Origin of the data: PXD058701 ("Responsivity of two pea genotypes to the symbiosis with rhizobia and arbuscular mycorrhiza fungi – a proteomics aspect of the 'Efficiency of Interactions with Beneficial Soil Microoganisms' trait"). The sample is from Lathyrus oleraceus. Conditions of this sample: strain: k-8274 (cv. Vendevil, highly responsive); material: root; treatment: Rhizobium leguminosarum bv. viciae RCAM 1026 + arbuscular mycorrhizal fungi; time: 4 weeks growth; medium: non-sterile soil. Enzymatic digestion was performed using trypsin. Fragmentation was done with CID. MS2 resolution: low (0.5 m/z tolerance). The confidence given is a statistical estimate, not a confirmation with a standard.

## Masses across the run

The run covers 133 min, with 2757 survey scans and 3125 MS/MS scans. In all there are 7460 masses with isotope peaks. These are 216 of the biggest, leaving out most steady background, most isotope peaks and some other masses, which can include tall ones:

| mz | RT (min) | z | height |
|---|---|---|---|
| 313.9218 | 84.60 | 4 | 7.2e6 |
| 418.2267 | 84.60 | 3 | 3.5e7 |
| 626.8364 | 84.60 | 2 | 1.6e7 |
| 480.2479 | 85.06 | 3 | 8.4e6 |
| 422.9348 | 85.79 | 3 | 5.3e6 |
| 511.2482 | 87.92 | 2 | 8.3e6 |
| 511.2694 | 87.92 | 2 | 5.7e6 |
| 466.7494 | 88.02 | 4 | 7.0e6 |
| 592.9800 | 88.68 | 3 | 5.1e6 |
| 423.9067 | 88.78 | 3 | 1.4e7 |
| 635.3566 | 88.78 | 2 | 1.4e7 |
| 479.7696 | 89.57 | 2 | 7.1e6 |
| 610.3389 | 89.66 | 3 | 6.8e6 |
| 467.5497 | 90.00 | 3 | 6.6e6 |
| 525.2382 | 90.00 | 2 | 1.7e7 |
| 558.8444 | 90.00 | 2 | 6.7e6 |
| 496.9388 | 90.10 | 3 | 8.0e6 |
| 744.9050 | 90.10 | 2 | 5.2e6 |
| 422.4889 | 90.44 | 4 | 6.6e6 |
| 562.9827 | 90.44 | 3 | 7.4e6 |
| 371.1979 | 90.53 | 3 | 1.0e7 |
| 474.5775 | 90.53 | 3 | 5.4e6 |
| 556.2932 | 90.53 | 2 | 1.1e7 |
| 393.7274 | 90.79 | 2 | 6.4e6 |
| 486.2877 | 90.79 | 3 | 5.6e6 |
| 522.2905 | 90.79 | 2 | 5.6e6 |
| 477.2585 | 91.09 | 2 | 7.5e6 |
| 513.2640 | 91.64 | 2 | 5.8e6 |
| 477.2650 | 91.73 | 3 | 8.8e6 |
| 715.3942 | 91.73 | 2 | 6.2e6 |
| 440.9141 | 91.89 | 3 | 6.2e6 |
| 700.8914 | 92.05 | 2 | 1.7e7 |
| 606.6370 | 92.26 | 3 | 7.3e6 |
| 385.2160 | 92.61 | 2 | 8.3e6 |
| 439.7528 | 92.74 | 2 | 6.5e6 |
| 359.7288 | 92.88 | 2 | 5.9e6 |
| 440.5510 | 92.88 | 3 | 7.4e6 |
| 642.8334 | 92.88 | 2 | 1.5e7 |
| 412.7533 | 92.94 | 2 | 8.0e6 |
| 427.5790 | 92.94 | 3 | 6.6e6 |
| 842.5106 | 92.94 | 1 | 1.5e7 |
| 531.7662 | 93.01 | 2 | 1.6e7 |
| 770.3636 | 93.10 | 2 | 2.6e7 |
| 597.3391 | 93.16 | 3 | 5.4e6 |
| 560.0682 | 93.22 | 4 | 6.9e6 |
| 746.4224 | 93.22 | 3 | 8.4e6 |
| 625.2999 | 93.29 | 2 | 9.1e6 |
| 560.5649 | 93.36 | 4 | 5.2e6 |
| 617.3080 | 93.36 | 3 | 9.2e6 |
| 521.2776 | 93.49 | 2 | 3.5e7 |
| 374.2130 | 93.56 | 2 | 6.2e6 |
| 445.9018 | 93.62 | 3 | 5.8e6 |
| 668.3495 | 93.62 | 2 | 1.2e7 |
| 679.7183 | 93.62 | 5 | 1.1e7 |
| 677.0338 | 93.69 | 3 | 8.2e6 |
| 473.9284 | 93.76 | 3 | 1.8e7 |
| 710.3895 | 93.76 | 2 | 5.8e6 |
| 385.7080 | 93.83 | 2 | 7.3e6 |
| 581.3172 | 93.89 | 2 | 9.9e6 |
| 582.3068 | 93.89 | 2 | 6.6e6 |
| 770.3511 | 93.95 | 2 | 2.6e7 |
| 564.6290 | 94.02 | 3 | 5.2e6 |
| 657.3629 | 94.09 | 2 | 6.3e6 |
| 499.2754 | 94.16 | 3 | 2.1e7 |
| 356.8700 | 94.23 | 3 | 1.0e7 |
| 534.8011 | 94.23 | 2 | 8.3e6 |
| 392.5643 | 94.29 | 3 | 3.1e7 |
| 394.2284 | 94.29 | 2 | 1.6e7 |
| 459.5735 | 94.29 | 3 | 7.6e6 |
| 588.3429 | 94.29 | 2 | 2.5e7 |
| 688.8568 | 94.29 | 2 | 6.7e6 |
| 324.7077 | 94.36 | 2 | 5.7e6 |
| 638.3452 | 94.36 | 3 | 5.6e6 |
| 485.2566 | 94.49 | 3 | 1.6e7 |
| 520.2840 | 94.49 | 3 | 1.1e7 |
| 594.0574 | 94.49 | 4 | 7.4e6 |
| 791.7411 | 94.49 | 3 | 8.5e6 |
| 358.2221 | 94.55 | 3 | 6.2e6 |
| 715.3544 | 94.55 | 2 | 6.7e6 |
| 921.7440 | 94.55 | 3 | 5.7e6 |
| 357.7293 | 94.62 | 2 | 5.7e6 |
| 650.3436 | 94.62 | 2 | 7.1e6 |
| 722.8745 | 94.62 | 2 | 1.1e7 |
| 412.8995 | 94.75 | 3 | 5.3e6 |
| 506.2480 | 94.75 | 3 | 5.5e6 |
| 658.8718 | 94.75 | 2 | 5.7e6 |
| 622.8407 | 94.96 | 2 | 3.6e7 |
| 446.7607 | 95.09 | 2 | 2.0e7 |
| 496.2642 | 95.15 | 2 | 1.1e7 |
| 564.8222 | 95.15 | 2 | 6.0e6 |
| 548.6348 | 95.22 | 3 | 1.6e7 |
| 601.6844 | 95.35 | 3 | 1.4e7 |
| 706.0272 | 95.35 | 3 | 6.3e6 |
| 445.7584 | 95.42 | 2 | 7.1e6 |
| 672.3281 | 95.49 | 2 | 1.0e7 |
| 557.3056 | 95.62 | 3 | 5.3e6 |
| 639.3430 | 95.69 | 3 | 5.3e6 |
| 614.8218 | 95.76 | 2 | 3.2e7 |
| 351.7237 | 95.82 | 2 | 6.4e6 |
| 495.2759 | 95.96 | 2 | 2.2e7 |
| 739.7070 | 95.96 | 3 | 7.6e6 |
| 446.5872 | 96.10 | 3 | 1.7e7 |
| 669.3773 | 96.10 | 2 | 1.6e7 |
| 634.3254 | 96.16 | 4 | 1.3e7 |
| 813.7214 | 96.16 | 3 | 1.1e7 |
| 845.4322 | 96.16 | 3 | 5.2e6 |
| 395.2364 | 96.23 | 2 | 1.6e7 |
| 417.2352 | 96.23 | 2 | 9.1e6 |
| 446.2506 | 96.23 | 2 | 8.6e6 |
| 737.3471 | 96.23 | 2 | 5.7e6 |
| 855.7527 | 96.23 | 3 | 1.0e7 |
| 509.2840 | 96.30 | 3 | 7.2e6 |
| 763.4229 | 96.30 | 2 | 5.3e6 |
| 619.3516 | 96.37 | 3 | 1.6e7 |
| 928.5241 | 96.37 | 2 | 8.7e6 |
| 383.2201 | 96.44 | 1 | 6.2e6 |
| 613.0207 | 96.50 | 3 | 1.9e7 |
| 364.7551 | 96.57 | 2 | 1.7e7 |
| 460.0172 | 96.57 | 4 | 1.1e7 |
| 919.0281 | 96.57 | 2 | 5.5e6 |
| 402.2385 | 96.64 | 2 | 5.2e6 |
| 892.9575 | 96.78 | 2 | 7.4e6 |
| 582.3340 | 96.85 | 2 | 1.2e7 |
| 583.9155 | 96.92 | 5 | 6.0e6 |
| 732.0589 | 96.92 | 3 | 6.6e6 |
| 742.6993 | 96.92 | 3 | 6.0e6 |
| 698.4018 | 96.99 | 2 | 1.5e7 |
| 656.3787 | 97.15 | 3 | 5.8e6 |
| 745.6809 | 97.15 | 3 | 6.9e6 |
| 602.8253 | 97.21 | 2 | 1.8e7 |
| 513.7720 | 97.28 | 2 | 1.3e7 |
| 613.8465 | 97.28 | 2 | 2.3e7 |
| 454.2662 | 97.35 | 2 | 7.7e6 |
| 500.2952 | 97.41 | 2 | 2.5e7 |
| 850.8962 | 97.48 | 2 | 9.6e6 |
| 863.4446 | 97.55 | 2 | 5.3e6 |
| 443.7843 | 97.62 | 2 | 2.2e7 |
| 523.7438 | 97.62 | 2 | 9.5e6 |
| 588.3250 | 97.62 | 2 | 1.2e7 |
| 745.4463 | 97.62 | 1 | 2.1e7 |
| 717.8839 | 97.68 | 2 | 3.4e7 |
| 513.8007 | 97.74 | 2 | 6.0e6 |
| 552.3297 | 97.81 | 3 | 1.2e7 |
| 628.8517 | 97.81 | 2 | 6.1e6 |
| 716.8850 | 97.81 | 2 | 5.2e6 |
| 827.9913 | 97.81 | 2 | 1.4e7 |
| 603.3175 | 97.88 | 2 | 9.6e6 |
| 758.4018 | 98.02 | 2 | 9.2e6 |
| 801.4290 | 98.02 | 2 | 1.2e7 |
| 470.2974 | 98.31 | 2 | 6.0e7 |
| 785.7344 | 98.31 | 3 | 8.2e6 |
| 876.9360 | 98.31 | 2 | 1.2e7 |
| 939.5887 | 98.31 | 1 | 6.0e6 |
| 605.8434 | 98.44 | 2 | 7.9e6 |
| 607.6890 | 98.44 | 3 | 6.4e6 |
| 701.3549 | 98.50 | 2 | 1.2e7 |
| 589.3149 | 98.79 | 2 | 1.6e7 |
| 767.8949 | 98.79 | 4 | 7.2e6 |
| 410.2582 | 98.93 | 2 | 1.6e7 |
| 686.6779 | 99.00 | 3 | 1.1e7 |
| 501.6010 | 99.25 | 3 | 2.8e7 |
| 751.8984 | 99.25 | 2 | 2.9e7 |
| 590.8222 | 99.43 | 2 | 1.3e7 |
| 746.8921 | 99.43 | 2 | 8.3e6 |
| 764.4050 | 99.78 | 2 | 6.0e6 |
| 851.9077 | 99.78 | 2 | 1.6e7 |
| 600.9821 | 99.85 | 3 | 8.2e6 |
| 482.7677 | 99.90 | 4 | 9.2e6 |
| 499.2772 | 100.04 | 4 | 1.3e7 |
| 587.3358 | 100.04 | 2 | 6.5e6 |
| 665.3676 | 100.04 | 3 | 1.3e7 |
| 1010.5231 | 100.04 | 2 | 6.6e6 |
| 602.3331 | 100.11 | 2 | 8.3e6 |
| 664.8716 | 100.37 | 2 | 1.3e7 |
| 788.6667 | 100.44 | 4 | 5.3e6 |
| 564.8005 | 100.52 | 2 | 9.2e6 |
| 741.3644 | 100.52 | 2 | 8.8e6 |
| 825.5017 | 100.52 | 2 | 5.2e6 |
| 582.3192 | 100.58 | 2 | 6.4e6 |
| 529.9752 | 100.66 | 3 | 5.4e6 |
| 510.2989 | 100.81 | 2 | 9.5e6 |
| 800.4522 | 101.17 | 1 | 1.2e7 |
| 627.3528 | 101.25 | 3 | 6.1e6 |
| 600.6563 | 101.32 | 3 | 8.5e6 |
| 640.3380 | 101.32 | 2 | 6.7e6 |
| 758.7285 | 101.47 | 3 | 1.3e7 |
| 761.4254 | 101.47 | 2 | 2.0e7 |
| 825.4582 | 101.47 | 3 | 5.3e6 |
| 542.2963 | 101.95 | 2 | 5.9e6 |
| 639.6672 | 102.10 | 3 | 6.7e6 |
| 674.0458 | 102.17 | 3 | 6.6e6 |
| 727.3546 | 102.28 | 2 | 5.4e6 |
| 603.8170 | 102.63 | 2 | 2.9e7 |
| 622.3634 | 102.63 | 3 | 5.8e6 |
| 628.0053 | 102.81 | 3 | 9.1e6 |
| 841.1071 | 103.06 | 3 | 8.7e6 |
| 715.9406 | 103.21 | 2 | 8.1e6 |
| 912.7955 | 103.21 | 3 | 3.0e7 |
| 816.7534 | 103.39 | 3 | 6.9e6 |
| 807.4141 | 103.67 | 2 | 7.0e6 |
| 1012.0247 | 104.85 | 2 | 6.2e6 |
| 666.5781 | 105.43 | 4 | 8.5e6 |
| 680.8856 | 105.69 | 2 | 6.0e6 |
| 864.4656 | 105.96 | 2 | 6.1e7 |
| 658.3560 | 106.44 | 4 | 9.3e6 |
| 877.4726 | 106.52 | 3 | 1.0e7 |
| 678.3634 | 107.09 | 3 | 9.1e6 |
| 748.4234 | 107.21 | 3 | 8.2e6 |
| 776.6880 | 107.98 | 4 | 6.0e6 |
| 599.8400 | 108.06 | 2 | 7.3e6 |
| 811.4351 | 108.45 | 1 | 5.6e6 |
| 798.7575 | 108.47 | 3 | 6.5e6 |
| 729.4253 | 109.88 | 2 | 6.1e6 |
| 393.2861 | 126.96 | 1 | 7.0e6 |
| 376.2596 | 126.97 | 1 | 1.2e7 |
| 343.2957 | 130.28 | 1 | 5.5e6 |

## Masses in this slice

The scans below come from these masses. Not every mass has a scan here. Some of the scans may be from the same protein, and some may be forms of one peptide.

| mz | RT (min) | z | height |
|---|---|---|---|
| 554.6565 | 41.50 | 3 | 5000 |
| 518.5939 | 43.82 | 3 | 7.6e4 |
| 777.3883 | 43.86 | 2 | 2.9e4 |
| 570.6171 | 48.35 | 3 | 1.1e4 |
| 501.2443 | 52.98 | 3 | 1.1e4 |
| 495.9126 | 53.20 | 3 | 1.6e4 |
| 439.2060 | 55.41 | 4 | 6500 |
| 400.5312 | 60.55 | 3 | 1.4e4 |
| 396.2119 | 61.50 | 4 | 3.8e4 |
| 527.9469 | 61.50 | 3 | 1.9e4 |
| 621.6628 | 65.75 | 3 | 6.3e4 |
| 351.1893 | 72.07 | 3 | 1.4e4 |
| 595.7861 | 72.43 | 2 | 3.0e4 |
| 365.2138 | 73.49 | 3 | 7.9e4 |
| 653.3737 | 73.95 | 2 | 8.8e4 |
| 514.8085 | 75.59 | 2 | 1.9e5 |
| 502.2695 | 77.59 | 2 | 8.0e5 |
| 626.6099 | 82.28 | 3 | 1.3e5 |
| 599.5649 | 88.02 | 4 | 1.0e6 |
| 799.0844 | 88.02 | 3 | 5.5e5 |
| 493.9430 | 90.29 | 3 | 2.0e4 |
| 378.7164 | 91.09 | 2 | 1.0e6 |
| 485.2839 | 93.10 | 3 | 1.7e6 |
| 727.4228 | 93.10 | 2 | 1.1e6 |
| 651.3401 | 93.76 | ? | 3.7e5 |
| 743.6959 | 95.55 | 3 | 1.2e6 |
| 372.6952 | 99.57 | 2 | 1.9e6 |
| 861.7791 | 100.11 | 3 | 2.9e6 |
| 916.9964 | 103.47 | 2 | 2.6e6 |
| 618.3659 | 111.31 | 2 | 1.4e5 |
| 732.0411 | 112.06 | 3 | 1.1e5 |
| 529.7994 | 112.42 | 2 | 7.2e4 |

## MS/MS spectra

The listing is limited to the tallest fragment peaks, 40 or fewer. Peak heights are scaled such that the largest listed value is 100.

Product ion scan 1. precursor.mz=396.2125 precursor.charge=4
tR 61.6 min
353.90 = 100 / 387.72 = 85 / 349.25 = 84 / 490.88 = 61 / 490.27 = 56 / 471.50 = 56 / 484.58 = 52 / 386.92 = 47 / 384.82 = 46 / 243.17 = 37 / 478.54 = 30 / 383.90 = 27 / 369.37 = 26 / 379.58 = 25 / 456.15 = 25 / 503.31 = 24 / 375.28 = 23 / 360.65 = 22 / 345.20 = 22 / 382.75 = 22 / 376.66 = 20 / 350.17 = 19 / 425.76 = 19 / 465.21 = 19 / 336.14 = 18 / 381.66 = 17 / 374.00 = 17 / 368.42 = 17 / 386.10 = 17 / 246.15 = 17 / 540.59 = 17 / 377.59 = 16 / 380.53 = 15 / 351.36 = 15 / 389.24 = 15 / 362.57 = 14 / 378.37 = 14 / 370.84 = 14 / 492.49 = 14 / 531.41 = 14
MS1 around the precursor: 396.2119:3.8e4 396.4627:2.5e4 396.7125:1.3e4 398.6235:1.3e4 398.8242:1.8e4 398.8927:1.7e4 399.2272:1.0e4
Hits:
1) LGHLLHSSPHQEAR [confident, 99%]
From: Uncharacterized protein (KIW84_071839, A0A9D4VKG7)
Fragment ions:
246.15: y2
375.28: y3
456.15: y8(2+)
471.50: y12(3+) or b9(2+)
490.27: y13(3+)
503.31: y4
540.59: b10(2+)

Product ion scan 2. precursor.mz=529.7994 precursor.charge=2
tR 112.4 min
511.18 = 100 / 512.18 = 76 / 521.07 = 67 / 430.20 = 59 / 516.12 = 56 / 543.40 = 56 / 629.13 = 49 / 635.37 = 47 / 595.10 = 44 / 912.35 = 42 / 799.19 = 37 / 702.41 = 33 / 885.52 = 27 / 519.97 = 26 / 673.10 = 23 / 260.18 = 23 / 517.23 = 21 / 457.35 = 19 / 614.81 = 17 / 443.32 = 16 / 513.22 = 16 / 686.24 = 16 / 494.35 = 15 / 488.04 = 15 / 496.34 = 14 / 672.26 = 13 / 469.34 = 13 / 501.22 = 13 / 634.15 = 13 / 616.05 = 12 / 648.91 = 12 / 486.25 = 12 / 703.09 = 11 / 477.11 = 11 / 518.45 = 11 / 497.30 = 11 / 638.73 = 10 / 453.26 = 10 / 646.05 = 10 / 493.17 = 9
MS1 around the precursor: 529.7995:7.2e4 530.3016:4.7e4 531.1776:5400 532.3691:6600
Hits:
1) [Acetyl]-MDNILGLLK [confident, 99%]
From: Protein C2-DOMAIN ABA-RELATED 9 (KIW84_061236, A0A9D4W1V2)
Fragment ions:
260.18: y2
430.20: y4
443.32: y8(2+)
516.12: b4
517.23: b4+i
521.07: precursor-18(2+)
543.40: y5
629.13: b5
686.24: b6
799.19: b7
885.52: y8
912.35: b8

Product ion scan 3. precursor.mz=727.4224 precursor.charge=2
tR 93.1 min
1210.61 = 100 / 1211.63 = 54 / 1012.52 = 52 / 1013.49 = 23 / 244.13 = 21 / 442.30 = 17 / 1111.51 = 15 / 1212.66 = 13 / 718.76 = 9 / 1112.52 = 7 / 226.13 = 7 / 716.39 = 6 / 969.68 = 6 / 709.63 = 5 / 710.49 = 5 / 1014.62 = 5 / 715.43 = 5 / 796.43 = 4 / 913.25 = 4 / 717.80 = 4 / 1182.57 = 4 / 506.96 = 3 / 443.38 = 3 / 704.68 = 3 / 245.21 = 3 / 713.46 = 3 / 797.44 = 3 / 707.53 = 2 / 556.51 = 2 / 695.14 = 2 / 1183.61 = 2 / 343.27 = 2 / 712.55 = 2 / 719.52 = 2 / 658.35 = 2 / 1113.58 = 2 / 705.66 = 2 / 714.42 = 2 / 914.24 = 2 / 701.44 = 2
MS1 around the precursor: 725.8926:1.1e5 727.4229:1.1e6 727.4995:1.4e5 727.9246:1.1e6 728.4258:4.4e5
Hits:
1) ALVIRNETDVVPK [probable, 90%]
From: Phospholipase A1 (KIW84_073074, A0A9D4VQ94)
Fragment ions:
226.13: y2-18
244.13: y2
343.27: y3
442.30: y4
443.38: y4+i
658.35: y6
796.43: b7
797.44: b7+i
1012.52: b9
1013.49: b9+i
1111.51: b10
1112.52: b10+i
1182.57: a11
1210.61: b11
1211.63: b11+i

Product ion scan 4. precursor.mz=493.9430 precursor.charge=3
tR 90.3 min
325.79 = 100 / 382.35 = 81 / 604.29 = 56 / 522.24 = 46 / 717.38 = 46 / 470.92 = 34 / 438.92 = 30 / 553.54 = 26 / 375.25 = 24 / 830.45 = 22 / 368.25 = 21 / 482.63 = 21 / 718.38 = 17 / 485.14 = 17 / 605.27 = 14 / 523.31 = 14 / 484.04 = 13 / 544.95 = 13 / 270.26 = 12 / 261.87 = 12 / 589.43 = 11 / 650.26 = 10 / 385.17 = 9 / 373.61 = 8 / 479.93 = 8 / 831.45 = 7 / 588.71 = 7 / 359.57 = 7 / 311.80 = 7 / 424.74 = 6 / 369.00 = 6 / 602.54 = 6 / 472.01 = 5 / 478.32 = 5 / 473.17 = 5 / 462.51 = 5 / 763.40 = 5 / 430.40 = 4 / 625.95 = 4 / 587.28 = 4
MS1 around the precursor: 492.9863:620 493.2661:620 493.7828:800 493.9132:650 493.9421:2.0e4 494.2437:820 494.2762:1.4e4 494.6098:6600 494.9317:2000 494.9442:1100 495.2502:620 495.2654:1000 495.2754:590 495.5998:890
Hits:
1) RVEHQLLNDLSR [probable, 90%]
From: Aspartate aminotransferase (KIW84_050769, A0A9D5ACJ8)
Fragment ions:
261.87: b4(2+)
325.79: b5(2+)
368.25: b3-17
375.25: y3
382.35: b6(2+)
385.17: b3
438.92: b7(2+)
470.92: y8-18(2+)
479.93: y8(2+)
522.24: b4
523.31: b4+i
553.54: b9(2+)
587.28: y5-17
604.29: y5
605.27: y5+i
650.26: b5
717.38: y6
718.38: y6+i
763.40: b6
830.45: y7
831.45: y7+i

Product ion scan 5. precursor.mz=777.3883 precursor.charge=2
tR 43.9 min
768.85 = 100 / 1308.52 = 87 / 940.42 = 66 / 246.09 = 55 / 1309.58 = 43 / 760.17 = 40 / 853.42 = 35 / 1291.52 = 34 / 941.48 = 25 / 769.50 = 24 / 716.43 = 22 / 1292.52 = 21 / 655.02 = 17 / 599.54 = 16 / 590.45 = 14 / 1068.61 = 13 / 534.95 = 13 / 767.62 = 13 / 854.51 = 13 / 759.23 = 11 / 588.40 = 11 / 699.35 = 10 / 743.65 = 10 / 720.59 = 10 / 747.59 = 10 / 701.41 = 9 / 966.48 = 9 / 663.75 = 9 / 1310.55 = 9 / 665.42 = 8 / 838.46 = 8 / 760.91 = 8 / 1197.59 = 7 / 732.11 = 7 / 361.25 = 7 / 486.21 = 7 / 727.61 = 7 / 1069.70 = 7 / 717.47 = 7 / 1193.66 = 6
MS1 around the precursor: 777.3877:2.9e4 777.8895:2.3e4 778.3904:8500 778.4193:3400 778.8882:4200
Hits:
1) NIEEKSHQQVDAR [confident, 99%]
From: Sulfurtransferase (KIW84_010268, A0A9D4YKE6)
Fragment ions:
246.09: y2
361.25: y3
486.21: b4
534.95: y9(2+)
588.40: y5
590.45: y10-18(2+)
599.54: y10(2+)
655.02: b11(2+) or y11-18(2+)
663.75: y11(2+)
699.35: y6-17
701.41: b6
716.43: y6
717.47: y6+i
720.59: y12(2+)
768.85: precursor-18(2+)
838.46: b7
853.42: y7
854.51: y7+i
940.42: y8
941.48: y8+i
966.48: b8
1068.61: y9
1069.70: y9+i
1193.66: b10
1197.59: y10
1291.52: b11-17
1292.52: b11-17+i
1308.52: b11
1309.58: b11+i

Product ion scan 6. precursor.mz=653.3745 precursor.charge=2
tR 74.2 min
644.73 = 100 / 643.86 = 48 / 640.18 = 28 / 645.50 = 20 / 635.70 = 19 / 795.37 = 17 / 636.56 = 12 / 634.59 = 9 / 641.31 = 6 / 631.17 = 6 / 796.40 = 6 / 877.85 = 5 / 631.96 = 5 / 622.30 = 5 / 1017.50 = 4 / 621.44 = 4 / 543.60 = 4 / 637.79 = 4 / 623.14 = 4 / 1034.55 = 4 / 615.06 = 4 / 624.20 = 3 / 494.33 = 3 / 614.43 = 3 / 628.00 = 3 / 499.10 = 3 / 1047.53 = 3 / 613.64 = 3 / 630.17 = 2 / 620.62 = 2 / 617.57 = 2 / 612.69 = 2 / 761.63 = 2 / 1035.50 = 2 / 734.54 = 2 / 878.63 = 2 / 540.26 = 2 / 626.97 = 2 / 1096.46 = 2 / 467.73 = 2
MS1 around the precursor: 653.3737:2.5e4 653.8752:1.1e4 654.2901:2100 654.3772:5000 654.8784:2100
Hits:
1) QIIRPGTGPNPR [probable, 90%]
From: peptidylprolyl isomerase (KIW84_015691, A0A9D5BRB5)
Fragment ions:
494.33: b4-17
540.26: y5
644.73: precursor-18(2+)
795.37: y8
796.40: y8+i
1017.50: b10-17
1034.55: b10
1035.50: b10+i
1047.53: y10-17

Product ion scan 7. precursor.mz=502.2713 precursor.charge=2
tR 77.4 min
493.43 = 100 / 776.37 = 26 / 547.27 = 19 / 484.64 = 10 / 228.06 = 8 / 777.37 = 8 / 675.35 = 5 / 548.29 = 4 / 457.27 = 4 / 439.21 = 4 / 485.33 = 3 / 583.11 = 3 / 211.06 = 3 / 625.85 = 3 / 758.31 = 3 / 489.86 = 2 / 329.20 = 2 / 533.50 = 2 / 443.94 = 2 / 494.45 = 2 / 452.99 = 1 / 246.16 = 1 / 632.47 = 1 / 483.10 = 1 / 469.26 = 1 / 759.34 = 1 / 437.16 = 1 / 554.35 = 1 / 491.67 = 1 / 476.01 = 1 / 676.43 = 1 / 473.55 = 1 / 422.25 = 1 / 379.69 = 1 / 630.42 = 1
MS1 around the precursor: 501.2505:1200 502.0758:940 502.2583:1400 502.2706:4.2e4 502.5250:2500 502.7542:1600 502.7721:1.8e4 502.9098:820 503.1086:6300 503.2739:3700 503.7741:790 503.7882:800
Hits:
1) VQTQPGFAR [confident, 99%]
From: Mitochondrial phosphate carrier protein 3 (KIW84_033143, A0A9D5AZK3)
Fragment ions:
211.06: b2-17
246.16: y2
329.20: b3
439.21: b4-18
457.27: b4
493.43: precursor-18(2+)
547.27: y5
548.29: y5+i
675.35: y6
676.43: y6+i
776.37: y7
777.37: y7+i

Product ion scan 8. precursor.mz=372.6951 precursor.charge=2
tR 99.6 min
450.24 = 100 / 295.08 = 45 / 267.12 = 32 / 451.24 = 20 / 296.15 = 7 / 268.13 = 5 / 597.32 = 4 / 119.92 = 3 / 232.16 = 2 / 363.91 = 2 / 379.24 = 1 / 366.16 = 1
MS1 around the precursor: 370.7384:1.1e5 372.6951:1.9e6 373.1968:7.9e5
Hits: no confident match

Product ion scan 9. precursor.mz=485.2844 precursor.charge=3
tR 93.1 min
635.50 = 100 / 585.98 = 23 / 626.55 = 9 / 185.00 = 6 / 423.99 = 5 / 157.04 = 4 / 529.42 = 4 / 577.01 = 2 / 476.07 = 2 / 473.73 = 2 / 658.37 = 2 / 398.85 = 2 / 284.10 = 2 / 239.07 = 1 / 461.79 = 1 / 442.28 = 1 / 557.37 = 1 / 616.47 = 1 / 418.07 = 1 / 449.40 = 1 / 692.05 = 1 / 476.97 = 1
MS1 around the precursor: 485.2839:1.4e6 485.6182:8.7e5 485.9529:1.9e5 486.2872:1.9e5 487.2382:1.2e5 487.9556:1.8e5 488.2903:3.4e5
Hits:
1) ALVIRNETDVVPK [confident, 99%]
From: Phospholipase A1 (KIW84_073074, A0A9D4VQ94)
Fragment ions:
157.04: a2
185.00: b2
423.99: y11(3+)
529.42: y9(2+)
577.01: y10-18(2+)
585.98: y10(2+)
626.55: y11-18(2+)
635.50: y11(2+)
658.37: y6

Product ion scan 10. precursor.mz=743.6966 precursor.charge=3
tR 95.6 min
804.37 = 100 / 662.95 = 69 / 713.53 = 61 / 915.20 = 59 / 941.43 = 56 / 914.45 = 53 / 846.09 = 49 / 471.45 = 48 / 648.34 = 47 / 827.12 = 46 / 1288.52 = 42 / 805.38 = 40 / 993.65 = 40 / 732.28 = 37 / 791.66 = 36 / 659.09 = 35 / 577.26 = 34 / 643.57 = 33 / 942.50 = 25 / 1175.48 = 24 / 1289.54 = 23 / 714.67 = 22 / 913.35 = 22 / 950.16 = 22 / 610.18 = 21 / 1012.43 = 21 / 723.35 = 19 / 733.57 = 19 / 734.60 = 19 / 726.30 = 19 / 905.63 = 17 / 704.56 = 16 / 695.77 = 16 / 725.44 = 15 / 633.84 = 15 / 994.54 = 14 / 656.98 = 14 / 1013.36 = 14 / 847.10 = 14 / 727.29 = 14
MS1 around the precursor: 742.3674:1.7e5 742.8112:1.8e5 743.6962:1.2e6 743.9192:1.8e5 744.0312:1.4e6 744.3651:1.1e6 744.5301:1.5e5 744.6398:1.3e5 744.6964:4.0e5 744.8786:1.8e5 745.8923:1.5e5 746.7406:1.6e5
Hits:
1) SGVSAHNMEVYLHGVAGTQGSK [confident, 99%]
From: Phospholipase A1 (KIW84_073074, A0A9D4VQ94)
Fragment ions:
471.45: y10(2+)
577.26: y6
610.18: y17(3+)
633.84: y18(3+)
648.34: y7
659.09: y13(2+)
662.95: y19(3+)
695.77: y20(3+)
713.53: b13(2+)
723.35: y14(2+)
791.66: b15(2+)
804.37: y9
805.38: y9+i
827.12: b16(2+)
846.09: y16(2+)
905.63: y17-18(2+) or b18(2+)
913.35: b9
914.45: y17(2+)
941.43: y10
942.50: y10+i
950.16: y18(2+)
993.65: y19(2+)
1012.43: b10
1013.36: b10+i
1175.48: b11
1288.52: b12
1289.54: b12+i

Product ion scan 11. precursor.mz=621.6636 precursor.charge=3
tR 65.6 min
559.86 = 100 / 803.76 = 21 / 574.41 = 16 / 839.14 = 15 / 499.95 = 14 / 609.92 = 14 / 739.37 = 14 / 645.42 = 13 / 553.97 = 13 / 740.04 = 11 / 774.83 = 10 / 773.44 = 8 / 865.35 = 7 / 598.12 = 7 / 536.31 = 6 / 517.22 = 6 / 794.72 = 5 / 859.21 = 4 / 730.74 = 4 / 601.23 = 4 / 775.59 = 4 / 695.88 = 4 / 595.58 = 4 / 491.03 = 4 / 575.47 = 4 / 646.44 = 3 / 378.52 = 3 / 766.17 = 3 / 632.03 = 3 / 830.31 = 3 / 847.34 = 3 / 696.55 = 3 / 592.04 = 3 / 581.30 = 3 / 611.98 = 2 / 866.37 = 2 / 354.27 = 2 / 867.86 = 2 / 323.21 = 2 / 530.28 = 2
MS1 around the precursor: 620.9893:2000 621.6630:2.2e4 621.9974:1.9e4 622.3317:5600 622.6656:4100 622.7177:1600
Hits:
1) ADAGASKTYPQQAGTIRK [confident, 99%]
From: Eukaryotic translation initiation factor 5A (KIW84_041609, A0A9D4XAK2)
Fragment ions:
323.21: y6(2+)
499.95: y9(2+)
559.86: y16(3+)
574.41: y5
575.47: y5+i
581.30: y10(2+)
601.23: b7
609.92: b12(2+)
632.03: y11(2+)
645.42: y6
646.44: y6+i
695.88: y12(2+)
739.37: y13(2+)
773.44: y7
774.83: y14(2+)
803.76: y15(2+)
839.14: y16(2+)
847.34: b9-18
865.35: b9
866.37: b9+i

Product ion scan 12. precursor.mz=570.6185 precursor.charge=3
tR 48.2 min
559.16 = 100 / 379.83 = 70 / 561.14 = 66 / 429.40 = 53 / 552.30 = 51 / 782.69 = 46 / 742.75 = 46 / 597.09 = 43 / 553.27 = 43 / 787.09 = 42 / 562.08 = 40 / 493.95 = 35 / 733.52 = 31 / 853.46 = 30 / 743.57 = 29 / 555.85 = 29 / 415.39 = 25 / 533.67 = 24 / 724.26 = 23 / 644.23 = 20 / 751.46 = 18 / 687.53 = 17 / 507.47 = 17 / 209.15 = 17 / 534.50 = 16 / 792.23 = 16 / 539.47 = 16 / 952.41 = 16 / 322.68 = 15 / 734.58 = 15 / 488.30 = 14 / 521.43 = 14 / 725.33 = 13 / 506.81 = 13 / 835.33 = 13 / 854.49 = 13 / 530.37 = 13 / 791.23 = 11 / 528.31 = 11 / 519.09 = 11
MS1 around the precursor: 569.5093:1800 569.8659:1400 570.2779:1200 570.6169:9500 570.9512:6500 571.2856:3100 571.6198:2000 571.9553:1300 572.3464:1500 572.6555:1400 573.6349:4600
Hits:
1) HAQGIHNVEGDKNYK [confident, 99%]
From: Phosphoglycerate mutase-like protein 1 (KIW84_072683, A0A9D4ZXL6)
Fragment ions:
209.15: b2
322.68: b6(2+)
379.83: b7(2+)
429.40: b8(2+)
493.95: b9(2+)
507.47: b5
533.67: y9(2+)
552.30: y4
644.23: b6 or b12(2+)
687.53: y12(2+)
724.26: y6
725.33: y6+i
751.46: y13(2+)
782.69: b14(2+)
787.09: y14(2+)
853.46: y7
854.49: y7+i
952.41: y8

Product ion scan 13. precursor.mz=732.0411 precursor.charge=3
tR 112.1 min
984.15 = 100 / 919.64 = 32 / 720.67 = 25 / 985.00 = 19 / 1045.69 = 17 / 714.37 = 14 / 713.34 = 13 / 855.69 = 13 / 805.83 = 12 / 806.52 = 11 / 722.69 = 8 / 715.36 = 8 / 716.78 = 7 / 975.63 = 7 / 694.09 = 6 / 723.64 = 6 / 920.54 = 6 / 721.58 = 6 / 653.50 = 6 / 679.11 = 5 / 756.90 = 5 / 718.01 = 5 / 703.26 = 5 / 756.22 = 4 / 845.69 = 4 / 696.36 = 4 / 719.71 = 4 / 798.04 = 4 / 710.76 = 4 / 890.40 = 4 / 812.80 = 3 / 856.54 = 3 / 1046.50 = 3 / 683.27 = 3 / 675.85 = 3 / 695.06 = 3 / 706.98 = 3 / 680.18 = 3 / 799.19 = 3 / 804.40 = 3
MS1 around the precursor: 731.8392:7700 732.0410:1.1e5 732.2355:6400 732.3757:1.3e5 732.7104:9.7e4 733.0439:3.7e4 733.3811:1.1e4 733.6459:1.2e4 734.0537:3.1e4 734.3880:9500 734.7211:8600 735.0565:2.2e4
Hits:
1) NLEQVVAMVLNSFPDQHPR [probable, 90%]
From: Uncharacterized protein (KIW84_071839, A0A9D4VKG7)
Fragment ions:
683.27: b6
714.37: b13-18(2+)
720.67: y12(2+)
805.83: y14(2+)
855.69: y15(2+)
919.64: y16(2+)
984.15: y17(2+)

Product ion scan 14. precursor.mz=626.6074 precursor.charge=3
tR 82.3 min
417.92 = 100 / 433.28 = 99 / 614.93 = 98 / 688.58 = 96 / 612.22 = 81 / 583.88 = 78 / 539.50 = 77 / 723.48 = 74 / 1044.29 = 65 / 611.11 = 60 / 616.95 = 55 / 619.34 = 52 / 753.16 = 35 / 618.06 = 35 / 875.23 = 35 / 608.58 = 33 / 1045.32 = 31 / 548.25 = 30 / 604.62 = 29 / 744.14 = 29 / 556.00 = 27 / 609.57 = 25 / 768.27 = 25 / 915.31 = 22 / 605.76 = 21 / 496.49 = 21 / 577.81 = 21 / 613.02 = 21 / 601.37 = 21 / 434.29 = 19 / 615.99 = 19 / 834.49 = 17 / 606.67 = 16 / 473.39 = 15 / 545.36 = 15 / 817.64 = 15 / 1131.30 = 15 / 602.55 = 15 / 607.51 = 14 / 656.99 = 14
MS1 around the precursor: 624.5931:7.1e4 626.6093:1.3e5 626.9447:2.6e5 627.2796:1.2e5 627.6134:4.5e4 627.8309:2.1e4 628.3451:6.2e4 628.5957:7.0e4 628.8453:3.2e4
Hits:
1) [Acetyl]-SDEEHQFESKADAGASK [confident, 99%]
From: Eukaryotic translation initiation factor 5A (KIW84_041609, A0A9D4XAK2)
Fragment ions:
417.92: y9(2+)
433.28: y5
434.29: y5+i
473.39: y10-18(2+)
545.36: y15(3+)
548.25: y6
556.00: y11(2+)
583.88: y16(3+)
601.37: y7-18
619.34: y7
656.99: b11-18(2+)
688.58: y13(2+)
723.48: b12(2+)
753.16: y14(2+)
768.27: b6
817.64: y15(2+)
834.49: y9
875.23: y16(2+)
915.31: b7
1044.29: b8
1045.32: b8+i
1131.30: b9

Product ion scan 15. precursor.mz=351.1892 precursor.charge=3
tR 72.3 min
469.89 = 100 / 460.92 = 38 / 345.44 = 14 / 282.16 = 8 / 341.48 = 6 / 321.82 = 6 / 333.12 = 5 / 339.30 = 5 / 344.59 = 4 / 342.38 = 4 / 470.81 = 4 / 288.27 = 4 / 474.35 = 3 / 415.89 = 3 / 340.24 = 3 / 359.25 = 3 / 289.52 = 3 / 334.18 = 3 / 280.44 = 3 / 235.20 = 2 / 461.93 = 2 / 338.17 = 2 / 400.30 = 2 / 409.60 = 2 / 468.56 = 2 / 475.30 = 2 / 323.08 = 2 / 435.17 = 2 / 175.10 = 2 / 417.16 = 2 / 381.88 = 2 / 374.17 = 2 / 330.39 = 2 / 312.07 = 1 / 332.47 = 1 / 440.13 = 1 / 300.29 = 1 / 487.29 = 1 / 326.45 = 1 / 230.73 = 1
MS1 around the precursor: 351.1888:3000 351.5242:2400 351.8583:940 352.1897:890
Hits:
1) IPHTEDAIR [probable, 85%]
From: folate gamma-glutamyl hydrolase (KIW84_056597, A0A9D4X0Z7)
Fragment ions:
288.27: y2
345.44: precursor-18(3+)
359.25: y3
460.92: y8-18(2+)
469.89: y8(2+)
474.35: y4

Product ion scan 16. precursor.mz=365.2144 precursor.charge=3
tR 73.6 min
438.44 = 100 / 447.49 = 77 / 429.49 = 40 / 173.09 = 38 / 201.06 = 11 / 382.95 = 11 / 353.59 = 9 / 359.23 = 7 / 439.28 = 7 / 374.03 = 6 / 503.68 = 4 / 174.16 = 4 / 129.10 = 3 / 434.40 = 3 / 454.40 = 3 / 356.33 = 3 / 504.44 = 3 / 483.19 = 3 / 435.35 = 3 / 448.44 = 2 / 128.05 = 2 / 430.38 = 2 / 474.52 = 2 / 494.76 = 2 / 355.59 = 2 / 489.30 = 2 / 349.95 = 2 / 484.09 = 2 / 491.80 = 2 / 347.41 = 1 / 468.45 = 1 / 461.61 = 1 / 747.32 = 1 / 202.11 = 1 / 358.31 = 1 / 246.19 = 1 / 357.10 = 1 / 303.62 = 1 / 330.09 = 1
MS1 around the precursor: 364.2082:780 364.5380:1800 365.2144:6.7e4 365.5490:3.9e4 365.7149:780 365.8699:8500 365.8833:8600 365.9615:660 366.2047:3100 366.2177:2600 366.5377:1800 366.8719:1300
Hits:
1) SIEFKDKVK [probable, 85%]
Fragment ions:
129.10: y1-18
173.09: a2
201.06: b2
356.33: y3-18
359.23: precursor-18(3+)
382.95: y6(2+)
438.44: y7-18(2+)
447.49: y7(2+)
474.52: b8(2+)
503.68: y8(2+)

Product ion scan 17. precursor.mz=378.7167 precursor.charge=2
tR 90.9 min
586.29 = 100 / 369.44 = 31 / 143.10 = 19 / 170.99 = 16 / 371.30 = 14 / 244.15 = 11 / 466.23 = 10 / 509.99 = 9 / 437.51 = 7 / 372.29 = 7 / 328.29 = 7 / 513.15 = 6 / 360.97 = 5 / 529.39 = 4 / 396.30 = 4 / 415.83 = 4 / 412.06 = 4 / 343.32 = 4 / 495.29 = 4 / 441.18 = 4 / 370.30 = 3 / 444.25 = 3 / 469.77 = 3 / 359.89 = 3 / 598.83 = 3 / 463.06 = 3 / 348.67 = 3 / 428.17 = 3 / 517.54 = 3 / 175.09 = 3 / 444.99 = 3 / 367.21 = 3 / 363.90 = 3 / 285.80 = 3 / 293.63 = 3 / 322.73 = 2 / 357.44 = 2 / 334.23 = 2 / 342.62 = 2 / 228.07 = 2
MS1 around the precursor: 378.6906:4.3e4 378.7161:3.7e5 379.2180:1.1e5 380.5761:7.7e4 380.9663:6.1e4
Hits:
1) GLGDGLPK [probable, 95%]
From: Mitochondrial phosphate carrier protein 3 (KIW84_033143, A0A9D5AZK3)
Fragment ions:
143.10: a2
170.99: b2
228.07: b3
244.15: y2
369.44: precursor-18(2+)
495.29: b6-18
513.15: b6
529.39: y5
586.29: y6

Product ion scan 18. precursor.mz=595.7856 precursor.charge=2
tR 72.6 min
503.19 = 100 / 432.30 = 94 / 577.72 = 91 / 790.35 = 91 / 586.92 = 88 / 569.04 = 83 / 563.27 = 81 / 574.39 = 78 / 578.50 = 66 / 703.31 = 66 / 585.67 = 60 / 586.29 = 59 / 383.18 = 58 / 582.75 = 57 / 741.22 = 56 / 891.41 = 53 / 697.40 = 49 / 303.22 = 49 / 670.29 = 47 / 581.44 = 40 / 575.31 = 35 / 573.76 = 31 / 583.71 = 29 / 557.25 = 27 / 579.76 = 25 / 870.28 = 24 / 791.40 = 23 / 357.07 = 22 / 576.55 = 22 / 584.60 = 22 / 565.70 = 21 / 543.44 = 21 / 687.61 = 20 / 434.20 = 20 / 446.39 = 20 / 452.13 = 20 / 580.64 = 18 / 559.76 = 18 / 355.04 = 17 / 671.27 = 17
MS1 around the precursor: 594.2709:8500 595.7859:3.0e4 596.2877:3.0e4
Hits:
1) EGLTSEAAEQR [confident, 99%]
From: Plasma membrane ATPase (KIW84_041738, A0A9D4X9E1)
Fragment ions:
303.22: y2
383.18: b4-18
432.30: y3
446.39: y8(2+)
503.19: y4
557.25: y5-17
574.39: y5
575.31: y5+i
586.92: precursor-18(2+)
670.29: b7-18
671.27: b7-18+i
703.31: y6
790.35: y7
791.40: y7+i
870.28: b9-18
891.41: y8

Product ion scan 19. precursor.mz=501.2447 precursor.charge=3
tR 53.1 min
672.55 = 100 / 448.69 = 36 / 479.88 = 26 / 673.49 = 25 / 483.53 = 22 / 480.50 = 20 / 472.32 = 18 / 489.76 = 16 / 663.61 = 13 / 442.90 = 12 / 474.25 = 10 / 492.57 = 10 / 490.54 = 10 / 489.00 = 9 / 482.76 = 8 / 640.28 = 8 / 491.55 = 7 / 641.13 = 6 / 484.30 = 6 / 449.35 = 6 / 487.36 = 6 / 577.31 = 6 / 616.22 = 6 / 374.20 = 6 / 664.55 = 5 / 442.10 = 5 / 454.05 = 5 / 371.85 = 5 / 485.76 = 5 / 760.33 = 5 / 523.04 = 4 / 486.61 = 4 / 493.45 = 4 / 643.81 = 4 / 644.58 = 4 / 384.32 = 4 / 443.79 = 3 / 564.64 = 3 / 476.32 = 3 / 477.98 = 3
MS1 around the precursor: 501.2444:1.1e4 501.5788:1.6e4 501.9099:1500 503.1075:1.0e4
Hits:
1) SAGGGKHM[Oxidation]GSELAQR [confident, 99%]
From: mitochondrial processing peptidase (KIW84_034697, A0A9D4Y4M4)
Fragment ions:
374.20: y3
448.69: y13(3+)
472.32: y14(3+)
487.36: y4
616.22: y5
643.81: y12(2+)
672.55: y13(2+)
760.33: y7

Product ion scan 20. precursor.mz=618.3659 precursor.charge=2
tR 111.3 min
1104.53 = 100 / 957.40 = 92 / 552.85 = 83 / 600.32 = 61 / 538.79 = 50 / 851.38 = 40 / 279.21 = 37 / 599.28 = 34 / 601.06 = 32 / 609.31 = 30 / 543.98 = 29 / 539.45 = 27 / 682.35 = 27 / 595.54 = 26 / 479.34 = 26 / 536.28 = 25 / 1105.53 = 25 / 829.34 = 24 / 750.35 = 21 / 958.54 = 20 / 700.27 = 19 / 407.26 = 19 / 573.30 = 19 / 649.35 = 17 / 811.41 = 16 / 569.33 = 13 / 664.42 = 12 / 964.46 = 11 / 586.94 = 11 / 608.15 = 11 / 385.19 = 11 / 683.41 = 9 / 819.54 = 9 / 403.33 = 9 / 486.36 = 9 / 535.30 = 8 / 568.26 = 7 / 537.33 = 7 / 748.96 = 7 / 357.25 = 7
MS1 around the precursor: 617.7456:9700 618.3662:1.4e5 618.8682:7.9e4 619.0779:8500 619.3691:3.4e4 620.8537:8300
Hits:
1) ASLITTIEKFL [confident, 99%]
From: Thioredoxin domain-containing protein (KIW84_056821, A0A9D4X1I9)
Fragment ions:
279.21: y2
357.25: a4
385.19: b4
407.26: y3
479.34: b9(2+)
486.36: b5
536.28: y4
537.33: y4+i
539.45: y9(2+)
552.85: b10(2+)
569.33: b6-18
609.31: precursor-18(2+)
649.35: y5
682.35: b7-18
683.41: b7-18+i
700.27: b7
750.35: y6
811.41: b8-18
829.34: b8
851.38: y7
957.40: b9
958.54: b9+i
964.46: y8
1104.53: b10
1105.53: b10+i

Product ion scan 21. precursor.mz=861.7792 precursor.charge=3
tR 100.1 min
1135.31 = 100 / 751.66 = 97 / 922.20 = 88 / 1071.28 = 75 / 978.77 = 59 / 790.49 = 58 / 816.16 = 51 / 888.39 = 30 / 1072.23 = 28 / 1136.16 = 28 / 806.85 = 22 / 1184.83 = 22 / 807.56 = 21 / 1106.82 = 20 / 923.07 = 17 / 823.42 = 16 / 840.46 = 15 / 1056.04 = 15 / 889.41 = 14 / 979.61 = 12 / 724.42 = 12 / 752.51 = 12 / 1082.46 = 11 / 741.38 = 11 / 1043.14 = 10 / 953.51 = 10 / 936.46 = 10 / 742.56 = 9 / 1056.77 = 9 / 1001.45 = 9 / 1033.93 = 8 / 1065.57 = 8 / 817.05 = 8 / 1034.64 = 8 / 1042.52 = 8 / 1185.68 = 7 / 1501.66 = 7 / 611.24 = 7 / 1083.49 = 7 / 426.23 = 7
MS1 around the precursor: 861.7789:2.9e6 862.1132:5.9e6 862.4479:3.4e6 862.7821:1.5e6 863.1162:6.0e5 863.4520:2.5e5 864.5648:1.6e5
Hits:
1) TNVGAGQLVLEPQGFALPHYADSAK [confident, 99%]
From: Cupin type-1 domain-containing protein (KIW84_071598, A0A9D4ZW94)
Fragment ions:
611.24: b7-17
724.42: b8-17
741.38: b8
751.66: y14(2+)
790.49: y23(3+)
806.85: y15-18(2+)
816.16: y15(2+)
823.42: b9-17
840.46: b9
888.39: y8
889.41: y8+i
922.20: y17(2+)
936.46: b10-17
953.51: b10
978.77: y18(2+)
1001.45: y9
1042.52: y19(2+)
1065.57: b11-17
1071.28: y20(2+)
1082.46: b11 or b21(2+)
1106.82: y21(2+)
1135.31: y22(2+)
1184.83: y23(2+)
1501.66: y14

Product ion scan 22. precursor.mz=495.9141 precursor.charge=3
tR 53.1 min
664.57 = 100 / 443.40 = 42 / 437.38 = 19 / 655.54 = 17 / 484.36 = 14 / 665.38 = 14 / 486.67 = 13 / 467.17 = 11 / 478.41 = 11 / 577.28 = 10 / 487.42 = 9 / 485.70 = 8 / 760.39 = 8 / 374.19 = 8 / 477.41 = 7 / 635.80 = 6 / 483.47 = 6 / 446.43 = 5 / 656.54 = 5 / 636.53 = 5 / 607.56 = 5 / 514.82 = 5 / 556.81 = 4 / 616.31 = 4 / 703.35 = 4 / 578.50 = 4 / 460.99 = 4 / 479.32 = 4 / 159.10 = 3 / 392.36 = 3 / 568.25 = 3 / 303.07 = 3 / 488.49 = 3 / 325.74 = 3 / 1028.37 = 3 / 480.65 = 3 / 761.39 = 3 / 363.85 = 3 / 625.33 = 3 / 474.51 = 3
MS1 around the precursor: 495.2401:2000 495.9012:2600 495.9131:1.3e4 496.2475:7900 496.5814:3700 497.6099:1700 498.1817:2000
Against scan 19, the neutral mass is about 15.99 Da lighter. The peaks in common include that scan's y3, y4, y5 and y7. Moved by the same mass, divided by the ion's charge: that scan's y12(2+) to 635.80, y13(2+) to 664.57, y13(3+) to 443.40, y14(3+) to 467.17.
Hits:
1) SAGGGKHMGSELAQR [confident, 99%]
From: mitochondrial processing peptidase (KIW84_034697, A0A9D4Y4M4)
Fragment ions:
159.10: b2
303.07: y2
363.85: b8(2+)
374.19: y3
392.36: b9(2+)
437.38: y8-18(2+) or y13-18(3+)
443.40: y13(3+)
446.43: y8(2+)
467.17: y14(3+)
487.42: y4
488.49: y4+i
514.82: y9(2+)
556.81: b12(2+)
577.28: b7-18
607.56: y11(2+)
616.31: y5
635.80: y12(2+)
655.54: y13-18(2+)
664.57: y13(2+)
703.35: y6
760.39: y7
761.39: y7+i
1028.37: y9

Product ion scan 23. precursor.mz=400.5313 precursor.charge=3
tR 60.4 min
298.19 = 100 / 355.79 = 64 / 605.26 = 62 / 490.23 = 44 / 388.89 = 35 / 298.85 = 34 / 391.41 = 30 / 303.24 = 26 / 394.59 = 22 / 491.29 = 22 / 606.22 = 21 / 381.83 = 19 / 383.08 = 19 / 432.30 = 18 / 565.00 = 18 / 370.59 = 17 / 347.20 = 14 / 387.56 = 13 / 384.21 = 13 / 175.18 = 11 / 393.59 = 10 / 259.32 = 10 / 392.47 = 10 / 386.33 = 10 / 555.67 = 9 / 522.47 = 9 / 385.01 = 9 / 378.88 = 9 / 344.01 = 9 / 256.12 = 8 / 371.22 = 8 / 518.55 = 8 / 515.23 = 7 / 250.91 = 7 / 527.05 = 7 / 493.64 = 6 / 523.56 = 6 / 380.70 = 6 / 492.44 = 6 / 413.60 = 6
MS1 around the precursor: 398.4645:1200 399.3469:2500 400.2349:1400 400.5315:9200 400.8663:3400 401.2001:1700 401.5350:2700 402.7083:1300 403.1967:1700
Hits:
1) AFRDDYEKR [confident, 99%]
From: Proton pump-interactor 1 (KIW84_056801, A0A9D4WZB2)
Fragment ions:
175.18: y1
298.19: y4(2+)
303.24: y2
355.79: y5(2+)
394.59: precursor-18(3+)
432.30: y3
490.23: b4
565.00: y8(2+)
605.26: b5
606.22: b5+i

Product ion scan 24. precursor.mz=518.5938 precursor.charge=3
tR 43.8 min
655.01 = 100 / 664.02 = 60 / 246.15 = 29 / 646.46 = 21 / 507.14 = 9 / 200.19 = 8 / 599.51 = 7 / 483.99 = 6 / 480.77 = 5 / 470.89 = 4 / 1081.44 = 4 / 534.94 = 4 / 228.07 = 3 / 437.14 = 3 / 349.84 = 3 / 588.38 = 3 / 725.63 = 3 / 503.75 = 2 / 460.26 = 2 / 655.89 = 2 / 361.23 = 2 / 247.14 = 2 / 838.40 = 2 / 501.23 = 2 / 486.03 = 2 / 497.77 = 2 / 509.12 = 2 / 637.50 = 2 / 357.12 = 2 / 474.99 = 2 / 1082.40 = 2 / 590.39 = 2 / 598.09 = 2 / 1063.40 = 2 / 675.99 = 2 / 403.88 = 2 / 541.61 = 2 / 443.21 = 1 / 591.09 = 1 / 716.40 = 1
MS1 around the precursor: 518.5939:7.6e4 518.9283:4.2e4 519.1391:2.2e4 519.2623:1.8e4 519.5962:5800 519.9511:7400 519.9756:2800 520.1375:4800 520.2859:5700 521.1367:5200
The same neutral mass as scan 5, at another charge and at about the same time. The peaks in common include scan 5's b7, y2, y3, y5, y6, y9(2+), y10(2+) and y11(2+).
Hits:
1) NIEEKSHQQVDAR [confident, 99%]
From: Sulfurtransferase (KIW84_010268, A0A9D4YKE6)
Fragment ions:
200.19: a2
246.15: y2
349.84: y6-18(2+)
361.23: y3
460.26: y4
470.89: y8(2+)
480.77: y12(3+)
483.99: b8(2+)
486.03: b4
534.94: y9(2+)
588.38: y5
599.51: y10(2+)
655.01: b11(2+)
664.02: y11(2+)
716.40: y6
838.40: b7

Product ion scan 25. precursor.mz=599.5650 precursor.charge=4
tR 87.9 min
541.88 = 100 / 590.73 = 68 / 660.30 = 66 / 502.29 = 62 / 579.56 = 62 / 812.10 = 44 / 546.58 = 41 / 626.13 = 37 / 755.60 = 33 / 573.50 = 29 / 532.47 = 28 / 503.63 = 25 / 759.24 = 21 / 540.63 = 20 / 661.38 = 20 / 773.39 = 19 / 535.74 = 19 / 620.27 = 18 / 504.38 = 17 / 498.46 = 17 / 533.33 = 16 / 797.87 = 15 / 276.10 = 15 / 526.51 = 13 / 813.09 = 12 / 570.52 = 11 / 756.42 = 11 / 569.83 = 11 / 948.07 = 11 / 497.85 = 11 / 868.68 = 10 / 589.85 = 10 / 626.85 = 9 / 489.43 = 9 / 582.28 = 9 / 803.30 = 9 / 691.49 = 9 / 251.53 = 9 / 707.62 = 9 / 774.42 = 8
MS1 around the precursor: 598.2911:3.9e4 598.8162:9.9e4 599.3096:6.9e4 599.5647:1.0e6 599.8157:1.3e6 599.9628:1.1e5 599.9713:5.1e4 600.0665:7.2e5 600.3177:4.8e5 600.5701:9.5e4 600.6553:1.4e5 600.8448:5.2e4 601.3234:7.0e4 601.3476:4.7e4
Hits:
1) YGSPKPEIRDHTQILSAPETR [confident, 99%]
From: mitochondrial processing peptidase (KIW84_034697, A0A9D4Y4M4)
Fragment ions:
276.10: y2
502.29: y4
541.88: b14(3+)
546.58: y14(3+)
573.50: y5 or b15-18(3+)
579.56: b15(3+)
626.85: y11(2+)
660.30: y6
661.38: y6+i
691.49: b12(2+)
707.62: b19(3+)
755.60: b13(2+)
759.24: b7
773.39: y7
774.42: y7+i
812.10: b14(2+)
868.68: b15(2+)

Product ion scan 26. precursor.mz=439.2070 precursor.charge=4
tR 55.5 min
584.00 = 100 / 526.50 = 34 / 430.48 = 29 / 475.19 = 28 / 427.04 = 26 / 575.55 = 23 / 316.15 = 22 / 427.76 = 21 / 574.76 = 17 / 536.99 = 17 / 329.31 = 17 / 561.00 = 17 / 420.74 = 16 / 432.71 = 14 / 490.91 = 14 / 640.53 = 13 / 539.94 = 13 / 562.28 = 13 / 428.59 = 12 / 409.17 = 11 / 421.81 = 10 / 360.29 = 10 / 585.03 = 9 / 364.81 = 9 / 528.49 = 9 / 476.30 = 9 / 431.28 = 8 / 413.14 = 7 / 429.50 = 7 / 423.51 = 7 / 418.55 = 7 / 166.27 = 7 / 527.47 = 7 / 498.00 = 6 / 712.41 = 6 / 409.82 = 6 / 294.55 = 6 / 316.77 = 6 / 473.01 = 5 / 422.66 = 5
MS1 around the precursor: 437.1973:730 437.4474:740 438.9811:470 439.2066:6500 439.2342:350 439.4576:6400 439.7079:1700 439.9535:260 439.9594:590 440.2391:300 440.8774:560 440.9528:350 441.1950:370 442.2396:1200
Hits: unassigned

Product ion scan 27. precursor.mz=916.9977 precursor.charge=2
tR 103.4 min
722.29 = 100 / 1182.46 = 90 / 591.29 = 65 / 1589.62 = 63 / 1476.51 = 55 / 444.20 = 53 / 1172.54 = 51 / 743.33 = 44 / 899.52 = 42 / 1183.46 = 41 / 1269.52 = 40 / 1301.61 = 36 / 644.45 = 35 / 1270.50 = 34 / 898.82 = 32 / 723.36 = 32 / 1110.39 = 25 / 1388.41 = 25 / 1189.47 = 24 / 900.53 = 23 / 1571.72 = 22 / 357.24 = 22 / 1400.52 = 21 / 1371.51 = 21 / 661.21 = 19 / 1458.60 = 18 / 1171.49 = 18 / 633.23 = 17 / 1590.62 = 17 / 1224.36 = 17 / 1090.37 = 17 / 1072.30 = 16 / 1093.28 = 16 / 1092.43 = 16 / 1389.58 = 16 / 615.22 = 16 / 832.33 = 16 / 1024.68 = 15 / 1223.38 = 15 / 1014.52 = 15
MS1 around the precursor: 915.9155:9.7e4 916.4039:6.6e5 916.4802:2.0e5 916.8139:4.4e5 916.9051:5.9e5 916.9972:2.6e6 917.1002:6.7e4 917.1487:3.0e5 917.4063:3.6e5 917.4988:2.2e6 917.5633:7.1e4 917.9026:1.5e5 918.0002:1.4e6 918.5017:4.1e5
Hits:
1) IGYVVEGTDGVVGMVLPK [confident, 99%]
From: Cupin type-1 domain-containing protein (KIW84_071598, A0A9D4ZW94)
Fragment ions:
357.24: y3
633.23: a6
644.45: y6
661.21: b6
743.33: y7
832.33: y16(2+)
899.52: y9
900.53: y9+i
1014.52: y10
1072.30: b11-18
1090.37: b11
1171.49: b12-18
1172.54: y12
1189.47: b12
1301.61: y13
1400.52: y14
1458.60: b15-18
1476.51: b15
1571.72: b16-18
1589.62: b16
1590.62: b16+i

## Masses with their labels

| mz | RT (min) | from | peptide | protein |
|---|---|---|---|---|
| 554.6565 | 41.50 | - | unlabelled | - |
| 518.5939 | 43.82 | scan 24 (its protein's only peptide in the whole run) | NIEEKSHQQVDAR | Sulfurtransferase (A0A9D4YKE6) (rests on one peptide) |
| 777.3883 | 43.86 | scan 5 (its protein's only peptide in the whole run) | NIEEKSHQQVDAR | Sulfurtransferase (A0A9D4YKE6) (rests on one peptide) |
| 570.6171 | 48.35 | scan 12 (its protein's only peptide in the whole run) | HAQGIHNVEGDKNYK | Phosphoglycerate mutase-like protein 1 (A0A9D4ZXL6) (rests on one peptide) |
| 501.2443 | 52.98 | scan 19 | SAGGGKHM[Oxidation]GSELAQR | mitochondrial processing peptidase (A0A9D4Y4M4) |
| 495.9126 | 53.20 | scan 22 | SAGGGKHMGSELAQR | mitochondrial processing peptidase (A0A9D4Y4M4) |
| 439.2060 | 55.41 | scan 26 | unlabelled | - |
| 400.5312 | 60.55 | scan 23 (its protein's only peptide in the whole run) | AFRDDYEKR | Proton pump-interactor 1 (A0A9D4WZB2) (rests on one peptide) |
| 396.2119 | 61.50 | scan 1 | LGHLLHSSPHQEAR | Uncharacterized protein (A0A9D4VKG7) |
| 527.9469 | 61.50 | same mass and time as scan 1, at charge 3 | LGHLLHSSPHQEAR | Uncharacterized protein (A0A9D4VKG7) |
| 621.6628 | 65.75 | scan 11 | ADAGASKTYPQQAGTIRK | Eukaryotic translation initiation factor 5A (A0A9D4XAK2) |
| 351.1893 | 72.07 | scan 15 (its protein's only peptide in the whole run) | IPHTEDAIR | folate gamma-glutamyl hydrolase (A0A9D4X0Z7) (rests on one peptide) |
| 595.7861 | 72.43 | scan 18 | EGLTSEAAEQR | Plasma membrane ATPase (A0A9D4X9E1) |
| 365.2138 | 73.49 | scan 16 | SIEFKDKVK | - |
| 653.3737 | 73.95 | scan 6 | QIIRPGTGPNPR | peptidylprolyl isomerase (A0A9D5BRB5) |
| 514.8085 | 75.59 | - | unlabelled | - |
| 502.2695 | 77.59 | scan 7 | VQTQPGFAR | Mitochondrial phosphate carrier protein 3 (A0A9D5AZK3) |
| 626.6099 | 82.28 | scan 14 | [Acetyl]-SDEEHQFESKADAGASK | Eukaryotic translation initiation factor 5A (A0A9D4XAK2) |
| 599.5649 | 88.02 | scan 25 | YGSPKPEIRDHTQILSAPETR | mitochondrial processing peptidase (A0A9D4Y4M4) |
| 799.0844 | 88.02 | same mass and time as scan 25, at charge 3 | YGSPKPEIRDHTQILSAPETR | mitochondrial processing peptidase (A0A9D4Y4M4) |
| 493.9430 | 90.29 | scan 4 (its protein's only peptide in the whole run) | RVEHQLLNDLSR | Aspartate aminotransferase (A0A9D5ACJ8) (rests on one peptide) |
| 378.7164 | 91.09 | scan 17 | GLGDGLPK | Mitochondrial phosphate carrier protein 3 (A0A9D5AZK3) |
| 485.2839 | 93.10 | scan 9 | ALVIRNETDVVPK | Phospholipase A1 (A0A9D4VQ94) |
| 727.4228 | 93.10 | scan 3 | ALVIRNETDVVPK | Phospholipase A1 (A0A9D4VQ94) |
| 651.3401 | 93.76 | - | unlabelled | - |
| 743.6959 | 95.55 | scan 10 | SGVSAHNMEVYLHGVAGTQGSK | Phospholipase A1 (A0A9D4VQ94) |
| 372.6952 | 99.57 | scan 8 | unlabelled | - |
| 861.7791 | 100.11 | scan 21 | TNVGAGQLVLEPQGFALPHYADSAK | Cupin type-1 domain-containing protein (A0A9D4ZW94) |
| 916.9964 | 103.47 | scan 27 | IGYVVEGTDGVVGMVLPK | Cupin type-1 domain-containing protein (A0A9D4ZW94) |
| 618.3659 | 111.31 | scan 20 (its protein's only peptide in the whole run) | ASLITTIEKFL | Thioredoxin domain-containing protein (A0A9D4X1I9) (rests on one peptide) |
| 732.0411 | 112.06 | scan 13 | NLEQVVAMVLNSFPDQHPR | Uncharacterized protein (A0A9D4VKG7) |
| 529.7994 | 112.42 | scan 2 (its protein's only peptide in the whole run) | [Acetyl]-MDNILGLLK | Protein C2-DOMAIN ABA-RELATED 9 (A0A9D4W1V2) (rests on one peptide) |

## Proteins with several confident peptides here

- Scans 1 and 13: 2 peptides of Uncharacterized protein (KIW84_071839, A0A9D4VKG7). These scans cover residues 61-74 and 416-434 of its 1117 residues.
- Scans 3, 9 and 10: 2 peptides of Phospholipase A1 (KIW84_073074, A0A9D4VQ94). These scans cover residues 273-285 and 310-331 of its 393 residues.
- Scans 7 and 17: 2 peptides of Mitochondrial phosphate carrier protein 3 (KIW84_033143, A0A9D5AZK3). These scans cover residues 197-213 of its 365 residues.
- Scans 11 and 14: 2 peptides of Eukaryotic translation initiation factor 5A (KIW84_041609, A0A9D4XAK2). These scans cover residues 2-29 of its 160 residues.
- Scans 19, 22 and 25: 2 peptides of mitochondrial processing peptidase (KIW84_034697, A0A9D4Y4M4). These scans cover residues 79-99 and 369-383 of its 532 residues.
- Scans 21 and 27: 2 peptides of Cupin type-1 domain-containing protein (KIW84_071598, A0A9D4ZW94). These scans cover residues 35-77 of its 358 residues.